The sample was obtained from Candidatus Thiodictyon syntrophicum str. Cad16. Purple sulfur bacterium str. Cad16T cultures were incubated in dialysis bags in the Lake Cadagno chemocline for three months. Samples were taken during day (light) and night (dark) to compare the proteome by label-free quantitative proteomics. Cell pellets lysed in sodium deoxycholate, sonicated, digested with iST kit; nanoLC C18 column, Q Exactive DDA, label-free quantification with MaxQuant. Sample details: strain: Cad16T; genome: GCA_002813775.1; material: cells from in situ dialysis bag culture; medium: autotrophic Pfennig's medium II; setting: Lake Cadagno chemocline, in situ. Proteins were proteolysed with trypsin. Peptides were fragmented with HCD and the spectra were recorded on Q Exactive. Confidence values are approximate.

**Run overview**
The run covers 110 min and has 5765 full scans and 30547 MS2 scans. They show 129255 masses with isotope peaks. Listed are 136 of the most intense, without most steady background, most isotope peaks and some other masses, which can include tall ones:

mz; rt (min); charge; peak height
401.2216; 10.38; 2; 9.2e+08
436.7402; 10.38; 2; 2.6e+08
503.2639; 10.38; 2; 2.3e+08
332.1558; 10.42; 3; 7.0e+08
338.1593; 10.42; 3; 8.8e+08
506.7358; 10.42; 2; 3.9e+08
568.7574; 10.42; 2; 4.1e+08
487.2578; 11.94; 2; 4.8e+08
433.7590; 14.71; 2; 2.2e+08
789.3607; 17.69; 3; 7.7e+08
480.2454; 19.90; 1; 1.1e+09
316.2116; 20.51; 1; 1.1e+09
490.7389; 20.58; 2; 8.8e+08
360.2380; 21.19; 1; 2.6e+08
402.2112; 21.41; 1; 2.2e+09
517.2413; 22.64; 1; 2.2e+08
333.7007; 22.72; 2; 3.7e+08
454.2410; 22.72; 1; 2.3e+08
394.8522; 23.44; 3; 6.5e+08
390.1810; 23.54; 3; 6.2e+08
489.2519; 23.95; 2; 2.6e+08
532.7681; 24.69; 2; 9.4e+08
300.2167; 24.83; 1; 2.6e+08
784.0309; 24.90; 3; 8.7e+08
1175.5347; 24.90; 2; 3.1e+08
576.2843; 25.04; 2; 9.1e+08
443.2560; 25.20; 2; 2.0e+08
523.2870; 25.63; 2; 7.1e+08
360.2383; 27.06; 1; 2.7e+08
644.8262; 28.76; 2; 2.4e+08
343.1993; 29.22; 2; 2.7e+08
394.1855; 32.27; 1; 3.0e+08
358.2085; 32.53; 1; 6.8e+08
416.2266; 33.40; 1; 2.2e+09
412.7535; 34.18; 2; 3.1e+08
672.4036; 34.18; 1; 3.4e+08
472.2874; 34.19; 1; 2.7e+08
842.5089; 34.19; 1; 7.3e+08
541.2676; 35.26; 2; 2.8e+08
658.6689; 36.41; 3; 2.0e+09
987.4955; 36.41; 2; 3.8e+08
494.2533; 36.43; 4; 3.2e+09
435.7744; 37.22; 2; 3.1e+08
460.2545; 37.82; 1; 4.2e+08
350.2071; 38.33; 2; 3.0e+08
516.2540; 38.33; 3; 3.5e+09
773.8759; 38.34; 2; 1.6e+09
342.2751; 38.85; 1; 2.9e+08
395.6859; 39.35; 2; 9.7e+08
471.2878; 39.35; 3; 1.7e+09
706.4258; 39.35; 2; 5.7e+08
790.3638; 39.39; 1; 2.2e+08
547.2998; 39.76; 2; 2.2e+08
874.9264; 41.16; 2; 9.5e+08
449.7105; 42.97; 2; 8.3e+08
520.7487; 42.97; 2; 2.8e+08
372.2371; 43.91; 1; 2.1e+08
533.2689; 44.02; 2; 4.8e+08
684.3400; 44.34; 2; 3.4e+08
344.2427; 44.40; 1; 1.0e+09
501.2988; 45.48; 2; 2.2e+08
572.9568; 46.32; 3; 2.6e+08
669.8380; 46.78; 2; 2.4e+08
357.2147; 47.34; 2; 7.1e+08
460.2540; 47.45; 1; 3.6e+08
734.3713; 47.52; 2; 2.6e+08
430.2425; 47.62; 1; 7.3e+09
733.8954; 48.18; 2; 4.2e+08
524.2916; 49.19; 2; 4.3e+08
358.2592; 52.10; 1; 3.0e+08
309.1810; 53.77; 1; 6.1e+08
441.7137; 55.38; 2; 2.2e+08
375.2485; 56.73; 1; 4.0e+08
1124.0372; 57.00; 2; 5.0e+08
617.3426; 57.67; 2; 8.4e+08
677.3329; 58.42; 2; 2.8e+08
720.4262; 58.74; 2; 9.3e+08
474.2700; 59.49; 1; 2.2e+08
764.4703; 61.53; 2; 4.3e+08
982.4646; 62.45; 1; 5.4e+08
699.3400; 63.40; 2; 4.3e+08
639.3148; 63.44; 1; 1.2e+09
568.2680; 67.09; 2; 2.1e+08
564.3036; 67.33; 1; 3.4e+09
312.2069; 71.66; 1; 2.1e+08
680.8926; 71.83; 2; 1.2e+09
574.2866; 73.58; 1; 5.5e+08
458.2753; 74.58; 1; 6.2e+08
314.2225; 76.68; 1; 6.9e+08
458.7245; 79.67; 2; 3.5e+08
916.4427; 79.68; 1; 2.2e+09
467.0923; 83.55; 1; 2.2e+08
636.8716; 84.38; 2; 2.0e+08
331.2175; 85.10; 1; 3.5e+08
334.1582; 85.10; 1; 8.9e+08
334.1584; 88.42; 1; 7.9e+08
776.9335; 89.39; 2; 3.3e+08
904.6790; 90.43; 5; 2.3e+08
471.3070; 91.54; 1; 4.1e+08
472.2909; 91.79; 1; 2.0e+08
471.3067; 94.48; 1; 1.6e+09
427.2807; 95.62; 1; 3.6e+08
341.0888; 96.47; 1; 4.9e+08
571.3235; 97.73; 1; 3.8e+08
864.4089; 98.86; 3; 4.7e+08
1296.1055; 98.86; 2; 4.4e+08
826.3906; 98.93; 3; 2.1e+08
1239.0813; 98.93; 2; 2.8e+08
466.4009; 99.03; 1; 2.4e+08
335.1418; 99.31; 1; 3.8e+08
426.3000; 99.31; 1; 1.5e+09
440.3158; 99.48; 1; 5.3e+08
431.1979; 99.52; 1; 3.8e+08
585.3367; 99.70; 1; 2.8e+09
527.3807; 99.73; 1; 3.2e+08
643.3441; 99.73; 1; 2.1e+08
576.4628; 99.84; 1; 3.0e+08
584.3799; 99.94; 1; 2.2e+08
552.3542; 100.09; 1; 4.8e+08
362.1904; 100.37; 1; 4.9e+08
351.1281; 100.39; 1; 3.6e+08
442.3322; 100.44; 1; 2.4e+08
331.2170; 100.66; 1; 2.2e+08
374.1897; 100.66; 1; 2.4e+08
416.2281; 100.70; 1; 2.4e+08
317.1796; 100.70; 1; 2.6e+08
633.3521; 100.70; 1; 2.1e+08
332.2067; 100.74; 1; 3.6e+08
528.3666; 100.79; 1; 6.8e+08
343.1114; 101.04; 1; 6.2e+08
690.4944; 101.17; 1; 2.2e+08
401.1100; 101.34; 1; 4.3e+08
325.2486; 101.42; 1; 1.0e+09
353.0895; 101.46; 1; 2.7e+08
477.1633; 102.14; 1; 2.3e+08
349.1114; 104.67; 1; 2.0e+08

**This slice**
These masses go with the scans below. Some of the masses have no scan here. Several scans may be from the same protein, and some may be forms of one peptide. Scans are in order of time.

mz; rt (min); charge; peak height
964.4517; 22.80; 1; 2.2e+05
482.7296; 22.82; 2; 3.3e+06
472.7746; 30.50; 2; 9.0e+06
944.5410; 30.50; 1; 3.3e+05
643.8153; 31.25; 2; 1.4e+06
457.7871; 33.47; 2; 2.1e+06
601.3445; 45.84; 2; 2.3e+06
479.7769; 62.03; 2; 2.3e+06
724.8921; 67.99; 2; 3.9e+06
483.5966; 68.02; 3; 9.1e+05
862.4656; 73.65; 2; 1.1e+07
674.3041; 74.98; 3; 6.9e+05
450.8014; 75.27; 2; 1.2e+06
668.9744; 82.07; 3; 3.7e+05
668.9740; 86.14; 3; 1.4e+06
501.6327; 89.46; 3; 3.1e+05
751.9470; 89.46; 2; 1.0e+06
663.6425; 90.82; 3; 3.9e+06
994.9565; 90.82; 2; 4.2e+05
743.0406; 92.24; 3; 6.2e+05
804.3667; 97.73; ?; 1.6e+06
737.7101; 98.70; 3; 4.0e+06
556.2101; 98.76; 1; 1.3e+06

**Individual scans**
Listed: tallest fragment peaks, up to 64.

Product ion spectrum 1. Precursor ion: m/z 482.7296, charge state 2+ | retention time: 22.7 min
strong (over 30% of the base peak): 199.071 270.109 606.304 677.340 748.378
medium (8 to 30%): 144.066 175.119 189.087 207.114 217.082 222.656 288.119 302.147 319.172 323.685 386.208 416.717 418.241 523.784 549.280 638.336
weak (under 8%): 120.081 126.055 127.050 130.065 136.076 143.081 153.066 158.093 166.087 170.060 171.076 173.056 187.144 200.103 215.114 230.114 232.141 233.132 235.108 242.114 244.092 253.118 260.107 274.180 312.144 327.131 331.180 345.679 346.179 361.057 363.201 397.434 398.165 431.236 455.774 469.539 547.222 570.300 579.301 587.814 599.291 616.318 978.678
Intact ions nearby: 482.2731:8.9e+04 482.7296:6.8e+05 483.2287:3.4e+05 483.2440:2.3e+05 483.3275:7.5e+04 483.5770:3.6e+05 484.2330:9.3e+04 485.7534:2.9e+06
Call: DTAAGMVSGR [0.99]
Source protein: Small ribosomal subunit protein uS2 (rpsB, A0A2K8UD08, Candidatus Thiodictyon)
Assignments: {"143.081": "int. AA", "158.093": "y1-NH3", "175.119": "y1", "189.087": "a2", "199.071": "b2-H2O", "200.103": "int. AAG", "215.114": "y2-NH3", "217.082": "b2", "232.141": "y2", "260.107": "int. AGM", "270.109": "b3-H2O", "288.119": "b3", "302.147": "y3-NH3", "319.172": "y3", "398.165": "b5-H2O", "418.241": "y4", "547.222": "b6", "549.280": "y5", "606.304": "y6", "677.340": "y7", "748.378": "y8"}

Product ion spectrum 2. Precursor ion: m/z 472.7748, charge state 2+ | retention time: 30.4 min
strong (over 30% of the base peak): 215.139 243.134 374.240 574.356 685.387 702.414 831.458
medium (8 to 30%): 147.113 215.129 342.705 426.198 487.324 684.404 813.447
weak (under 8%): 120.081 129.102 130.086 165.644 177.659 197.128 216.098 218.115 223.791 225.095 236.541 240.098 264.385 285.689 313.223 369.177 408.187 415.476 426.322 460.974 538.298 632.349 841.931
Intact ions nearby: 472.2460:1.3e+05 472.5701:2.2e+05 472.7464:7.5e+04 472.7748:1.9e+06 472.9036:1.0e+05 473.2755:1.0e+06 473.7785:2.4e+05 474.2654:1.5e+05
Call: LEQSLGGIK [0.99]
Source protein: Small ribosomal subunit protein uS2 (rpsB, A0A2K8UD08, Candidatus Thiodictyon)
Assignments: {"129.102": "y1-H2O", "130.086": "y1-NH3", "147.113": "y1", "215.139": "a2", "216.098": "int. QS", "243.134": "b2", "342.705": "y7-H2O++", "374.240": "y4", "487.324": "y5", "574.356": "y6", "684.404": "y7-H2O", "685.387": "y7-NH3", "702.414": "y7", "813.447": "y8-H2O", "831.458": "y8"}

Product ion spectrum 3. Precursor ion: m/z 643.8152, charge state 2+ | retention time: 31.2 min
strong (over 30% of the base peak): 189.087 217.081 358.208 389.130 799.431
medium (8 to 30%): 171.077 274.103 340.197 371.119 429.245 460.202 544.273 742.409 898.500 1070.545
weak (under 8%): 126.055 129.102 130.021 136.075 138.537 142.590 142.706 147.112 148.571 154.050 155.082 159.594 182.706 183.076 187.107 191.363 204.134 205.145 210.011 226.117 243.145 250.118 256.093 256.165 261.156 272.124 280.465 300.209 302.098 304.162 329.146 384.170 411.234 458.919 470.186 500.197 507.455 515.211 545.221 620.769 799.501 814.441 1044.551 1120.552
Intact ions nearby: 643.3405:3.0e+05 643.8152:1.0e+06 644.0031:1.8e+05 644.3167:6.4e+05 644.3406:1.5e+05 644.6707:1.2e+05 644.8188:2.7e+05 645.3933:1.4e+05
Call: SEGDVGVVDAPGGK [0.99]
Source protein: Transcription elongation factor GreA (greA, A0A2K8UE89, Candidatus Thiodictyon)
Assignments: {"129.102": "y1-H2O", "147.112": "y1", "155.082": "int. PG", "187.107": "y2-NH3", "189.087": "a2", "204.134": "y2", "217.081": "b2", "226.117": "int. APG", "243.145": "y3-H2O", "256.093": "b3-H2O", "256.165": "int. VGV", "261.156": "y3", "272.124": "int. GDV", "274.103": "b3", "302.098": "int. EGD", "329.146": "int. GDVG", "340.197": "y4-H2O", "358.208": "y4", "371.119": "b4-H2O", "389.130": "b4", "429.245": "y5", "470.186": "b5-H2O", "544.273": "y6", "545.221": "b6", "742.409": "y8", "799.431": "y9", "898.500": "y10", "1070.545": "y12"}

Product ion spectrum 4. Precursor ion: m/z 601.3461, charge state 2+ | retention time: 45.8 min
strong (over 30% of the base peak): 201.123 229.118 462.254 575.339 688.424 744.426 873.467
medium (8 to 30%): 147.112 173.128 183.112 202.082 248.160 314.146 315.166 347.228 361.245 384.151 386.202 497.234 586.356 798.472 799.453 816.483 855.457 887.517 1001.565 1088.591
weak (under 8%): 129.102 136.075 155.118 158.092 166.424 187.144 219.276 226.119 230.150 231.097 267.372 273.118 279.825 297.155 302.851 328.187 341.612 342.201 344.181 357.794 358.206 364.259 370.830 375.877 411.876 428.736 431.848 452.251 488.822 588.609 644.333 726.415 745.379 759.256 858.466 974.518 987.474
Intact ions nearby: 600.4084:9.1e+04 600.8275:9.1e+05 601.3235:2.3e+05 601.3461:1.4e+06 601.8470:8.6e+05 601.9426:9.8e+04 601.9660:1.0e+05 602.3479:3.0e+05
Call: LSNAQIIDVTK [0.99]
Source protein: Transcription elongation factor GreA (greA, A0A2K8UE89, Candidatus Thiodictyon)
Assignments: {"129.102": "y1-H2O", "147.112": "y1", "173.128": "a2", "183.112": "b2-H2O", "201.123": "b2", "202.082": "int. SN", "229.118": "int. ID", "230.150": "y2-H2O", "248.160": "y2", "273.118": "int. SNA", "297.155": "b3-H2O", "314.146": "int. NAQ", "315.166": "b3", "328.187": "int. IDV", "342.201": "int. IID", "347.228": "y3", "358.206": "a4", "386.202": "b4", "462.254": "y4", "497.234": "b5-NH3", "575.339": "y5", "688.424": "y6", "798.472": "y7-H2O", "799.453": "y7-NH3", "816.483": "y7", "855.457": "b8", "887.517": "y8", "1001.565": "y9", "1088.591": "y10"}
Likely co-fragmented peptide: TELITAPDSVR (2+, m/z 601.33): b2 231.097, b3 344.181, y6 644.333, y7 745.379, y8 858.466

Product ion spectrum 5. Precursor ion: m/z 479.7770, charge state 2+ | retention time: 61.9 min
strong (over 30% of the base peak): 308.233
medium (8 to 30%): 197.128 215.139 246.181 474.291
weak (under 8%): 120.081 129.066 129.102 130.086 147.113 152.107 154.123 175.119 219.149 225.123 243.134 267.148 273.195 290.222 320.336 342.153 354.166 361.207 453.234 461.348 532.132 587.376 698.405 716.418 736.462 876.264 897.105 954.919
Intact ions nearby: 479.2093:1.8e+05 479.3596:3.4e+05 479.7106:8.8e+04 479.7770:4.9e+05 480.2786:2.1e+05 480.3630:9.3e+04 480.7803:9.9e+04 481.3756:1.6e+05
Call: ELEILDVK [0.99]
Source protein: Transcription elongation factor GreA (greA, A0A2K8UE89, Candidatus Thiodictyon)
Assignments: {"129.102": "y1-H2O", "130.086": "y1-NH3", "147.113": "y1", "215.139": "a2", "225.123": "b2-H2O", "243.134": "b2", "246.181": "y2", "354.166": "b3-H2O", "361.207": "y3", "474.291": "y4", "587.376": "y5", "698.405": "y6-H2O", "716.418": "y6"}

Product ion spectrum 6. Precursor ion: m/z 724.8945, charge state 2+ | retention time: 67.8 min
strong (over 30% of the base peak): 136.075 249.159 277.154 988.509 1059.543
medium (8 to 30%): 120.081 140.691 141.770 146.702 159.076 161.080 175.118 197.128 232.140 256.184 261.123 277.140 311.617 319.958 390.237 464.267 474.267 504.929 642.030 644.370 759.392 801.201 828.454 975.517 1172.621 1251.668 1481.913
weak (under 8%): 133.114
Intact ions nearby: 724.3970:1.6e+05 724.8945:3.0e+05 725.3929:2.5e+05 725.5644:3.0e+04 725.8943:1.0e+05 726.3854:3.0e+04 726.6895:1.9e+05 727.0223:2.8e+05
Call: LYIAGTADAVLEGR [0.99]
Source protein: Small ribosomal subunit protein uS2 (rpsB, A0A2K8UD08, Candidatus Thiodictyon)
Assignments: {"136.075": "imm Y", "159.076": "int. GT", "175.118": "y1", "232.140": "y2", "249.159": "a2", "277.154": "b2", "390.237": "b3", "474.267": "y4", "644.370": "y6", "759.392": "y7", "975.517": "b10", "988.509": "y10", "1059.543": "y11", "1172.621": "y12"}

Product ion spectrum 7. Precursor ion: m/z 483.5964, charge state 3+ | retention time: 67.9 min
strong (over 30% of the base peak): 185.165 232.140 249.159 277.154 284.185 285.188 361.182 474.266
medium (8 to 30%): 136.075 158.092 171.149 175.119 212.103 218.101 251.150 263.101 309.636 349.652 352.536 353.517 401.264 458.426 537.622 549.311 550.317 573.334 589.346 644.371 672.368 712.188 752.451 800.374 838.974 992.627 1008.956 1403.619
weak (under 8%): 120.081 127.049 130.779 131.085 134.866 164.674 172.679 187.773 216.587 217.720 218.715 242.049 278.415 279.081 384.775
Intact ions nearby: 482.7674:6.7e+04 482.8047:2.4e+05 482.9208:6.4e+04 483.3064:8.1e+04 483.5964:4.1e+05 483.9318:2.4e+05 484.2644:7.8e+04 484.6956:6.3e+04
The same neutral mass as scan 6, at another charge and at about the same time. The peaks in common include scan 6's b2, y1, y2, y4 and y6.
Call: LYIAGTADAVLEGR [0.99]
Source protein: Small ribosomal subunit protein uS2 (rpsB, A0A2K8UD08, Candidatus Thiodictyon)
Assignments: {"136.075": "imm Y", "158.092": "y1-NH3", "175.119": "y1", "232.140": "y2", "249.159": "a2", "277.154": "b2", "361.182": "y3", "474.266": "y4", "573.334": "y5", "644.371": "y6", "672.368": "b7-H2O"}

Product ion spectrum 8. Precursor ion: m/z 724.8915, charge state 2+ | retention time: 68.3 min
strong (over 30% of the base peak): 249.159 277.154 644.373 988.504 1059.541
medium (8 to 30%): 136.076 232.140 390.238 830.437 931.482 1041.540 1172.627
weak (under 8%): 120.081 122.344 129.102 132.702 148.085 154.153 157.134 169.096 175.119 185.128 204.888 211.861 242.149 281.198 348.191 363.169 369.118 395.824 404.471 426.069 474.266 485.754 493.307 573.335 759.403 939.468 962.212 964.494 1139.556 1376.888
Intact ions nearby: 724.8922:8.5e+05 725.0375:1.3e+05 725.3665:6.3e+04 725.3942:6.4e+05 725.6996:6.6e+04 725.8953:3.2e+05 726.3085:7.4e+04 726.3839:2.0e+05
Same neutral mass as scan 7, in a different charge state and at about the same time. Recurring here: that scan's b2, y1, y2, y4, y5 and y6.
Call: LYIAGTADAVLEGR [0.99]
Source protein: Small ribosomal subunit protein uS2 (rpsB, A0A2K8UD08, Candidatus Thiodictyon)
Assignments: {"136.076": "imm Y", "157.134": "int. IA-CO", "175.119": "y1", "185.128": "int. IA", "232.140": "y2", "242.149": "int. IAG", "249.159": "a2", "277.154": "b2", "348.191": "int. YIA", "390.238": "b3", "474.266": "y4", "485.754": "y10-H2O++", "573.335": "y5", "644.373": "y6", "759.403": "y7", "830.437": "y8", "931.482": "y9", "988.504": "y10", "1041.540": "y11-H2O", "1059.541": "y11", "1172.627": "y12"}

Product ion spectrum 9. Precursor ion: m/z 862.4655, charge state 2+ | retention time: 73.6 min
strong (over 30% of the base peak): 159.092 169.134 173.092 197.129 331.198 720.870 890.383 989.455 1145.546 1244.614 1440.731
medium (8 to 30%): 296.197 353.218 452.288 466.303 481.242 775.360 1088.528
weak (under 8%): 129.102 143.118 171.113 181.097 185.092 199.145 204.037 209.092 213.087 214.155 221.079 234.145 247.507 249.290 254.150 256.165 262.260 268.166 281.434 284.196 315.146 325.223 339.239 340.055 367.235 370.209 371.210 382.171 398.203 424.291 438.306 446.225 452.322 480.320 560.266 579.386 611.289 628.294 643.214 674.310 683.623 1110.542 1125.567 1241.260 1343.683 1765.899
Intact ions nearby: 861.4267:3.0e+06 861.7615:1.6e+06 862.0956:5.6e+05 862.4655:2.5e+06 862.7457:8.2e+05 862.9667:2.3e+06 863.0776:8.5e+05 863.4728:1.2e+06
Call: LGIPVVGVVDTNNDPSK [0.99]
Source protein: Small ribosomal subunit protein uS2 (rpsB, A0A2K8UD08, Candidatus Thiodictyon)
Assignments: {"129.102": "y1-H2O", "143.118": "a2", "169.134": "int. PV-CO", "171.113": "b2", "185.092": "int. PS", "197.129": "int. PV", "199.145": "int. VV", "213.087": "int. DP", "234.145": "y2", "256.165": "int. VVG", "268.166": "int. GIP", "284.196": "b3", "296.197": "int. PVV", "331.198": "y3", "353.218": "int. PVVG", "367.235": "int. GIPV", "446.225": "y4", "452.288": "int. PVVGV", "452.322": "a5", "480.320": "b5", "560.266": "y5", "579.386": "b6", "674.310": "y6", "720.870": "y14++", "775.360": "y7", "890.383": "y8", "989.455": "y9", "1088.528": "y10", "1145.546": "y11", "1244.614": "y12", "1343.683": "y13", "1440.731": "y14"}

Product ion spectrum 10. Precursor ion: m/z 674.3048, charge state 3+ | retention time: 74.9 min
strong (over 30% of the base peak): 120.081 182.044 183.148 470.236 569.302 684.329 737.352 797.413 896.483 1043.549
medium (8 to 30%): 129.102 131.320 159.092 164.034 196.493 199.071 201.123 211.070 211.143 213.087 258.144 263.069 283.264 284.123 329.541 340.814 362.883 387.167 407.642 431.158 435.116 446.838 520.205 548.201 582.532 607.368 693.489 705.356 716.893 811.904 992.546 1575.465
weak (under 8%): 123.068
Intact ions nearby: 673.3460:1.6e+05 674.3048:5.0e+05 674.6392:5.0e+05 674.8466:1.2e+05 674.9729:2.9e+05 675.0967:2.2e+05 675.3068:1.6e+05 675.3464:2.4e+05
Call: DM[Oxidation]DGLPDAM[Oxidation]FVIDVGHEK [0.99]
Source protein: Small ribosomal subunit protein uS2 (rpsB, A0A2K8UD08, Candidatus Thiodictyon)
Assignments: {"120.081": "imm F", "129.102": "y1-H2O", "183.148": "int. LP-CO", "199.071": "b2-CH4SO", "211.143": "int. LP", "213.087": "int. PD", "258.144": "y2-H2O", "263.069": "b2", "284.123": "int. PDA", "431.158": "int. PDAM[Oxidation]", "435.116": "b4", "470.236": "y4", "520.205": "a5", "548.201": "b5", "569.302": "y5", "684.329": "y6", "705.356": "y13-CH4SO++", "737.352": "y13++", "797.413": "y7", "896.483": "y8", "1043.549": "y9"}

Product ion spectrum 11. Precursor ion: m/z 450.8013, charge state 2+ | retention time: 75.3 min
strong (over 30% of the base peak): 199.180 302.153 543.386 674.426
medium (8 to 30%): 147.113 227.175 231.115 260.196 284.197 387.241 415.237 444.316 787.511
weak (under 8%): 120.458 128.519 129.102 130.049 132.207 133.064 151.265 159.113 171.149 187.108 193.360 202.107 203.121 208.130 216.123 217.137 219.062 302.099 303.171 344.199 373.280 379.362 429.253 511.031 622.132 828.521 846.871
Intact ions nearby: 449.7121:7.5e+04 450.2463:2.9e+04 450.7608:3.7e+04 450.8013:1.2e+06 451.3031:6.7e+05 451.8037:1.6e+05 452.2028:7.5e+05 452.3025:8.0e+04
Call: LLMVALLK [0.99]
Source protein: Uncharacterized protein (THSYN_12270, A0A2K8U7U3, Candidatus Thiodictyon)
Assignments: {"129.102": "y1-H2O", "147.113": "y1", "199.180": "a2", "203.121": "int. MV-CO", "227.175": "b2", "231.115": "int. MV", "260.196": "y2", "284.197": "int. VAL", "302.153": "int. MVA", "344.199": "int. LMV", "373.280": "y3", "415.237": "int. LMVA", "444.316": "y4", "543.386": "y5", "674.426": "y6", "787.511": "y7"}

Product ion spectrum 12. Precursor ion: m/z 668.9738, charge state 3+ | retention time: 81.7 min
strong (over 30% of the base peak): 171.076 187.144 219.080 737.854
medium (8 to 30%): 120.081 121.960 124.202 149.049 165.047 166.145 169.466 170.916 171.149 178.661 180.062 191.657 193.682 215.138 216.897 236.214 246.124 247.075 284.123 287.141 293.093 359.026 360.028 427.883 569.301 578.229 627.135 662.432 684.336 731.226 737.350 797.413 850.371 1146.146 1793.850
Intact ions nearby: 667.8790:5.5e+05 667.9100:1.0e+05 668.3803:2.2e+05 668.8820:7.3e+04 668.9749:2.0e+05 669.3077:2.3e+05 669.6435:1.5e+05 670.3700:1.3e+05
Relative to scan 10, this peptide measures about 15.99 Da lighter. The peaks in common include that scan's y5, y6, y7 and y13++. Shifted by that mass: scan 10's b2 to 247.075.
Call: DMDGLPDAM[Oxidation]FVIDVGHEK [0.90]
Source protein: Small ribosomal subunit protein uS2 (rpsB, A0A2K8UD08, Candidatus Thiodictyon)
Assignments: {"120.081": "imm F", "219.080": "a2", "247.075": "b2", "284.123": "int. PDA", "569.301": "y5", "578.229": "int. PDAM[Oxidation]F", "684.336": "y6", "737.350": "y13++", "797.413": "y7"}

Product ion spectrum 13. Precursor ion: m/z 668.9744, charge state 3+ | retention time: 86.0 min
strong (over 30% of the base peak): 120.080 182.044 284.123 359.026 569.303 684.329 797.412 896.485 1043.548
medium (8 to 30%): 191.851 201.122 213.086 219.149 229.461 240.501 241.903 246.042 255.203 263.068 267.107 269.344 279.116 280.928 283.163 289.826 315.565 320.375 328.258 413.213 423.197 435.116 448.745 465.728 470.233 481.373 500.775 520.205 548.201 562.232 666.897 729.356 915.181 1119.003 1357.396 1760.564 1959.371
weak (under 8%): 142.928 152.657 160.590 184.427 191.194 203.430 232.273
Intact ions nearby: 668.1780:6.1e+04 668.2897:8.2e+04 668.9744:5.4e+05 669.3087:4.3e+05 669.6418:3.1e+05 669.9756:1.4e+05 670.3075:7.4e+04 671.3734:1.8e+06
The same precursor as scan 12, but 4 min later. A modification may sit on another residue here, which would move the fragments between the two sites. Shared peaks include scan 12's y5, y6 and y7.
Call: DM[Oxidation]DGLPDAMFVIDVGHEK [0.99]
Source protein: Small ribosomal subunit protein uS2 (rpsB, A0A2K8UD08, Candidatus Thiodictyon)
Assignments: {"120.080": "imm F", "213.086": "int. PD", "263.068": "b2", "267.107": "int. HE", "279.116": "int. MF", "284.123": "int. PDA", "413.213": "y3", "423.197": "int. VGHE", "435.116": "b4", "448.745": "y8++", "470.233": "y4", "520.205": "a5", "548.201": "b5", "562.232": "int. PDAMF", "569.303": "y5", "684.329": "y6", "729.356": "y13++", "797.412": "y7", "896.485": "y8", "1043.548": "y9"}

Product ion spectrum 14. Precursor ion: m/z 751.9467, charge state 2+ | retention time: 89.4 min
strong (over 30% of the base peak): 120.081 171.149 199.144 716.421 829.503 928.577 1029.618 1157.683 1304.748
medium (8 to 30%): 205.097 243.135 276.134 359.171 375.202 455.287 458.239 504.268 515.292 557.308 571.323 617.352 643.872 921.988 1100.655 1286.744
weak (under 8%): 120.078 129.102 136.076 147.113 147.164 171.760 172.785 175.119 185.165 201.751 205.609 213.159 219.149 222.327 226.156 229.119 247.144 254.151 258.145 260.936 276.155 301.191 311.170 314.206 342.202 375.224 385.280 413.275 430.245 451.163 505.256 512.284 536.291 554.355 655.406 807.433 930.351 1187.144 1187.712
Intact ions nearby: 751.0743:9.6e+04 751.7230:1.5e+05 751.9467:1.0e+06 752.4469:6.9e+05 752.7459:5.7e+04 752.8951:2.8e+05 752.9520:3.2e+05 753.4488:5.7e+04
Call: VVFGATVLVLEVEK [0.99]
Source protein: Transcription elongation factor GreA (greA, A0A2K8UE89, Candidatus Thiodictyon)
Assignments: {"120.081": "imm F", "129.102": "y1-H2O", "147.113": "y1", "171.149": "a2", "185.165": "int. VL-CO", "199.144": "b2", "205.097": "int. FG", "213.159": "int. VL", "219.149": "int. VF-CO", "229.119": "int. EV", "243.135": "int. LE", "247.144": "int. VF", "258.145": "y2-H2O", "276.134": "int. FGA", "276.155": "y2", "314.206": "int. TVL", "342.202": "int. VLE", "375.202": "int. VFGA", "375.224": "y3", "413.275": "int. TVLV", "455.287": "int. LVLE", "504.268": "y4", "557.308": "b6-H2O", "617.352": "y5", "643.872": "y12-H2O++", "716.421": "y6", "829.503": "y7", "928.577": "y8", "1029.618": "y9", "1100.655": "y10", "1157.683": "y11", "1286.744": "y12-H2O", "1304.748": "y12"}

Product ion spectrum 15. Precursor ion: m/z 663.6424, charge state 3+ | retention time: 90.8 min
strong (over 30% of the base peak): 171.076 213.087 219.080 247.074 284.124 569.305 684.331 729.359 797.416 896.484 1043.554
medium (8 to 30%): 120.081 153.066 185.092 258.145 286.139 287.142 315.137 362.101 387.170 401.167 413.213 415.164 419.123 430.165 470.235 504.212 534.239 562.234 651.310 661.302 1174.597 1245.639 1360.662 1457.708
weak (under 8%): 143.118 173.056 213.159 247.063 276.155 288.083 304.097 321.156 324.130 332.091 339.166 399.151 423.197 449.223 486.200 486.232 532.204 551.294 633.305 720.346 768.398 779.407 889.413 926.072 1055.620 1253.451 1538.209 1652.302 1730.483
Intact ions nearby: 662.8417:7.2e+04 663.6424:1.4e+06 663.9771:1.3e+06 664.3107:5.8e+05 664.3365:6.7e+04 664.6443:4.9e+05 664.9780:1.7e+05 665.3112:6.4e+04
Relative to scan 12, the neutral mass is about 15.99 Da lighter. The peaks in common include scan 12's b2, y5, y6 and y7. Moved by the same mass, divided by the ion's charge: scan 12's y13++ to 729.359.
Call: DMDGLPDAMFVIDVGHEK [0.99]
Source protein: Small ribosomal subunit protein uS2 (rpsB, A0A2K8UD08, Candidatus Thiodictyon)
Assignments: {"120.081": "imm F", "173.056": "int. DG", "185.092": "int. PD-CO", "213.087": "int. PD", "213.159": "int. VI", "219.080": "a2", "247.074": "b2", "258.145": "y2-H2O", "276.155": "y2", "284.124": "int. PDA", "286.139": "int. DGL", "304.097": "int. MDG", "324.130": "int. GHE", "362.101": "b3", "413.213": "y3", "415.164": "int. PDAM", "419.123": "b4", "423.197": "int. VGHE", "449.223": "int. AMFV", "470.235": "y4", "504.212": "a5", "532.204": "b5", "551.294": "y5-H2O", "562.234": "int. PDAMF", "569.305": "y5", "661.302": "int. PDAMFV", "684.331": "y6", "720.346": "y13-H2O++", "729.359": "y13++", "779.407": "y7-H2O", "797.416": "y7", "896.484": "y8", "1043.554": "y9", "1174.597": "y10", "1245.639": "y11", "1360.662": "y12", "1457.708": "y13"}

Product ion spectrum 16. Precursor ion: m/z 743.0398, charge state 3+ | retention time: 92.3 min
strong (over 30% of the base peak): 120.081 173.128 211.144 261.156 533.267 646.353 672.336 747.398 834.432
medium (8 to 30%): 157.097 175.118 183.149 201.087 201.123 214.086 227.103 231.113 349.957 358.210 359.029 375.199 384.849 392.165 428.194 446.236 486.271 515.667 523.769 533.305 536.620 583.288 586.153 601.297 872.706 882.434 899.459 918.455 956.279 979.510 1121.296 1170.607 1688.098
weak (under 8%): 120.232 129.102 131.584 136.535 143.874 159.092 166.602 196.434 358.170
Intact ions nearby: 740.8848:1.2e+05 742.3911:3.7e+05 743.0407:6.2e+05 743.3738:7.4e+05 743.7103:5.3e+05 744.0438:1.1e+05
Call: TVPLFQDALNFM[Oxidation]STLSANGGK [0.90]
Source protein: Small ribosomal subunit protein uS2 (rpsB, A0A2K8UD08, Candidatus Thiodictyon)
Assignments: {"120.081": "imm F", "129.102": "y1-H2O", "173.128": "a2", "183.149": "int. PL-CO", "201.123": "b2", "211.144": "int. PL", "261.156": "y3", "358.170": "y4-NH3", "358.210": "int. PLF", "375.199": "y4", "446.236": "y5", "486.271": "int. PLFQ", "533.267": "y6", "601.297": "int. PLFQD", "646.353": "y7", "672.336": "int. PLFQDA", "747.398": "y8", "834.432": "y9"}

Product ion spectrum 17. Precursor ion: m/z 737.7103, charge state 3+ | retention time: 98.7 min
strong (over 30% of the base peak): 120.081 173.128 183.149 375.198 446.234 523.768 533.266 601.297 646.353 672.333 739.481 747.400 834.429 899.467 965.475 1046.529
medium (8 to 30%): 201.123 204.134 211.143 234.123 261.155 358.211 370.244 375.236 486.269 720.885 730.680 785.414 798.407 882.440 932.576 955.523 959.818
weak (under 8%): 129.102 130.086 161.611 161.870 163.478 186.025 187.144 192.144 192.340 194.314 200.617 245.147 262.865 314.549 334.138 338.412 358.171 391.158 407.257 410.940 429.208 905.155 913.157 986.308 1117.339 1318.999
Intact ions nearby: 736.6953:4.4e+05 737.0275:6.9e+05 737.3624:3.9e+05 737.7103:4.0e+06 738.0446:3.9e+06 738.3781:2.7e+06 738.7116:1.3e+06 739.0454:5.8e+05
Relative to scan 16, this peptide measures about 15.99 Da lighter. Recurring here: that scan's b2, y3, y4, y5, y6, y7, y8 and y9.
Call: TVPLFQDALNFMSTLSANGGK [0.99]
Source protein: Small ribosomal subunit protein uS2 (rpsB, A0A2K8UD08, Candidatus Thiodictyon)
Assignments: {"120.081": "imm F", "129.102": "y1-H2O", "130.086": "y1-NH3", "173.128": "a2", "183.149": "int. PL-CO", "201.123": "b2", "204.134": "y2", "211.143": "int. PL", "261.155": "y3", "358.171": "y4-NH3", "358.211": "int. PLF", "375.198": "y4", "391.158": "int. FQD", "429.208": "y5-NH3", "446.234": "y5", "486.269": "int. PLFQ", "533.266": "y6", "601.297": "int. PLFQD", "646.353": "y7", "672.333": "int. PLFQDA", "747.400": "y8", "834.429": "y9", "965.475": "y10", "1046.529": "y20-H2O++"}

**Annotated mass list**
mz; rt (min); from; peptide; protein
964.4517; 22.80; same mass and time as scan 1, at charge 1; DTAAGMVSGR; rpsB
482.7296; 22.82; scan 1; DTAAGMVSGR; rpsB
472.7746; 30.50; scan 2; LEQSLGGIK; rpsB
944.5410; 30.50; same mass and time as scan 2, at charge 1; LEQSLGGIK; rpsB
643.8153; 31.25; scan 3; SEGDVGVVDAPGGK; greA
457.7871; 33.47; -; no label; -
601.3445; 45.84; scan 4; LSNAQIIDVTK; greA
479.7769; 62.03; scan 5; ELEILDVK; greA
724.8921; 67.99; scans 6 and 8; LYIAGTADAVLEGR; rpsB
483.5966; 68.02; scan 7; LYIAGTADAVLEGR; rpsB
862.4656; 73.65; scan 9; LGIPVVGVVDTNNDPSK; rpsB
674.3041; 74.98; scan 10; DM[Oxidation]DGLPDAM[Oxidation]FVIDVGHEK; rpsB
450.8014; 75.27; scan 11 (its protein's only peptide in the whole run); LLMVALLK; Uncharacterized protein (A0A2K8U7U3) (rests on one peptide)
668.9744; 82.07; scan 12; DMDGLPDAM[Oxidation]FVIDVGHEK; rpsB
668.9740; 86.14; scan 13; DM[Oxidation]DGLPDAMFVIDVGHEK; rpsB
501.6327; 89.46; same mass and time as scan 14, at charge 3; VVFGATVLVLEVEK; greA
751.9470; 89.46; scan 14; VVFGATVLVLEVEK; greA
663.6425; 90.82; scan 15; DMDGLPDAMFVIDVGHEK; rpsB
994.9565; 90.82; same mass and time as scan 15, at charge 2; DMDGLPDAMFVIDVGHEK; rpsB
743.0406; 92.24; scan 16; TVPLFQDALNFM[Oxidation]STLSANGGK; rpsB
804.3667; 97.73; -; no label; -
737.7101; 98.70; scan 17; TVPLFQDALNFMSTLSANGGK; rpsB
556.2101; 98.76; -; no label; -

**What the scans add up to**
- Scans 1, 2, 6, 7, 8, 9, 10, 12, 13, 15, 16 and 17: 6 peptides of Small ribosomal subunit protein uS2 (rpsB, A0A2K8UD08, Candidatus Thiodictyon). These scans cover residues 46-66, 144-170, 179-195 and 212-235 of its 251 residues.
- Scans 3, 4, 5 and 14: 4 peptides of Transcription elongation factor GreA (greA, A0A2K8UE89, Candidatus Thiodictyon). These scans cover residues 69-79, 86-99, 134-147 and 149-156 of its 158 residues.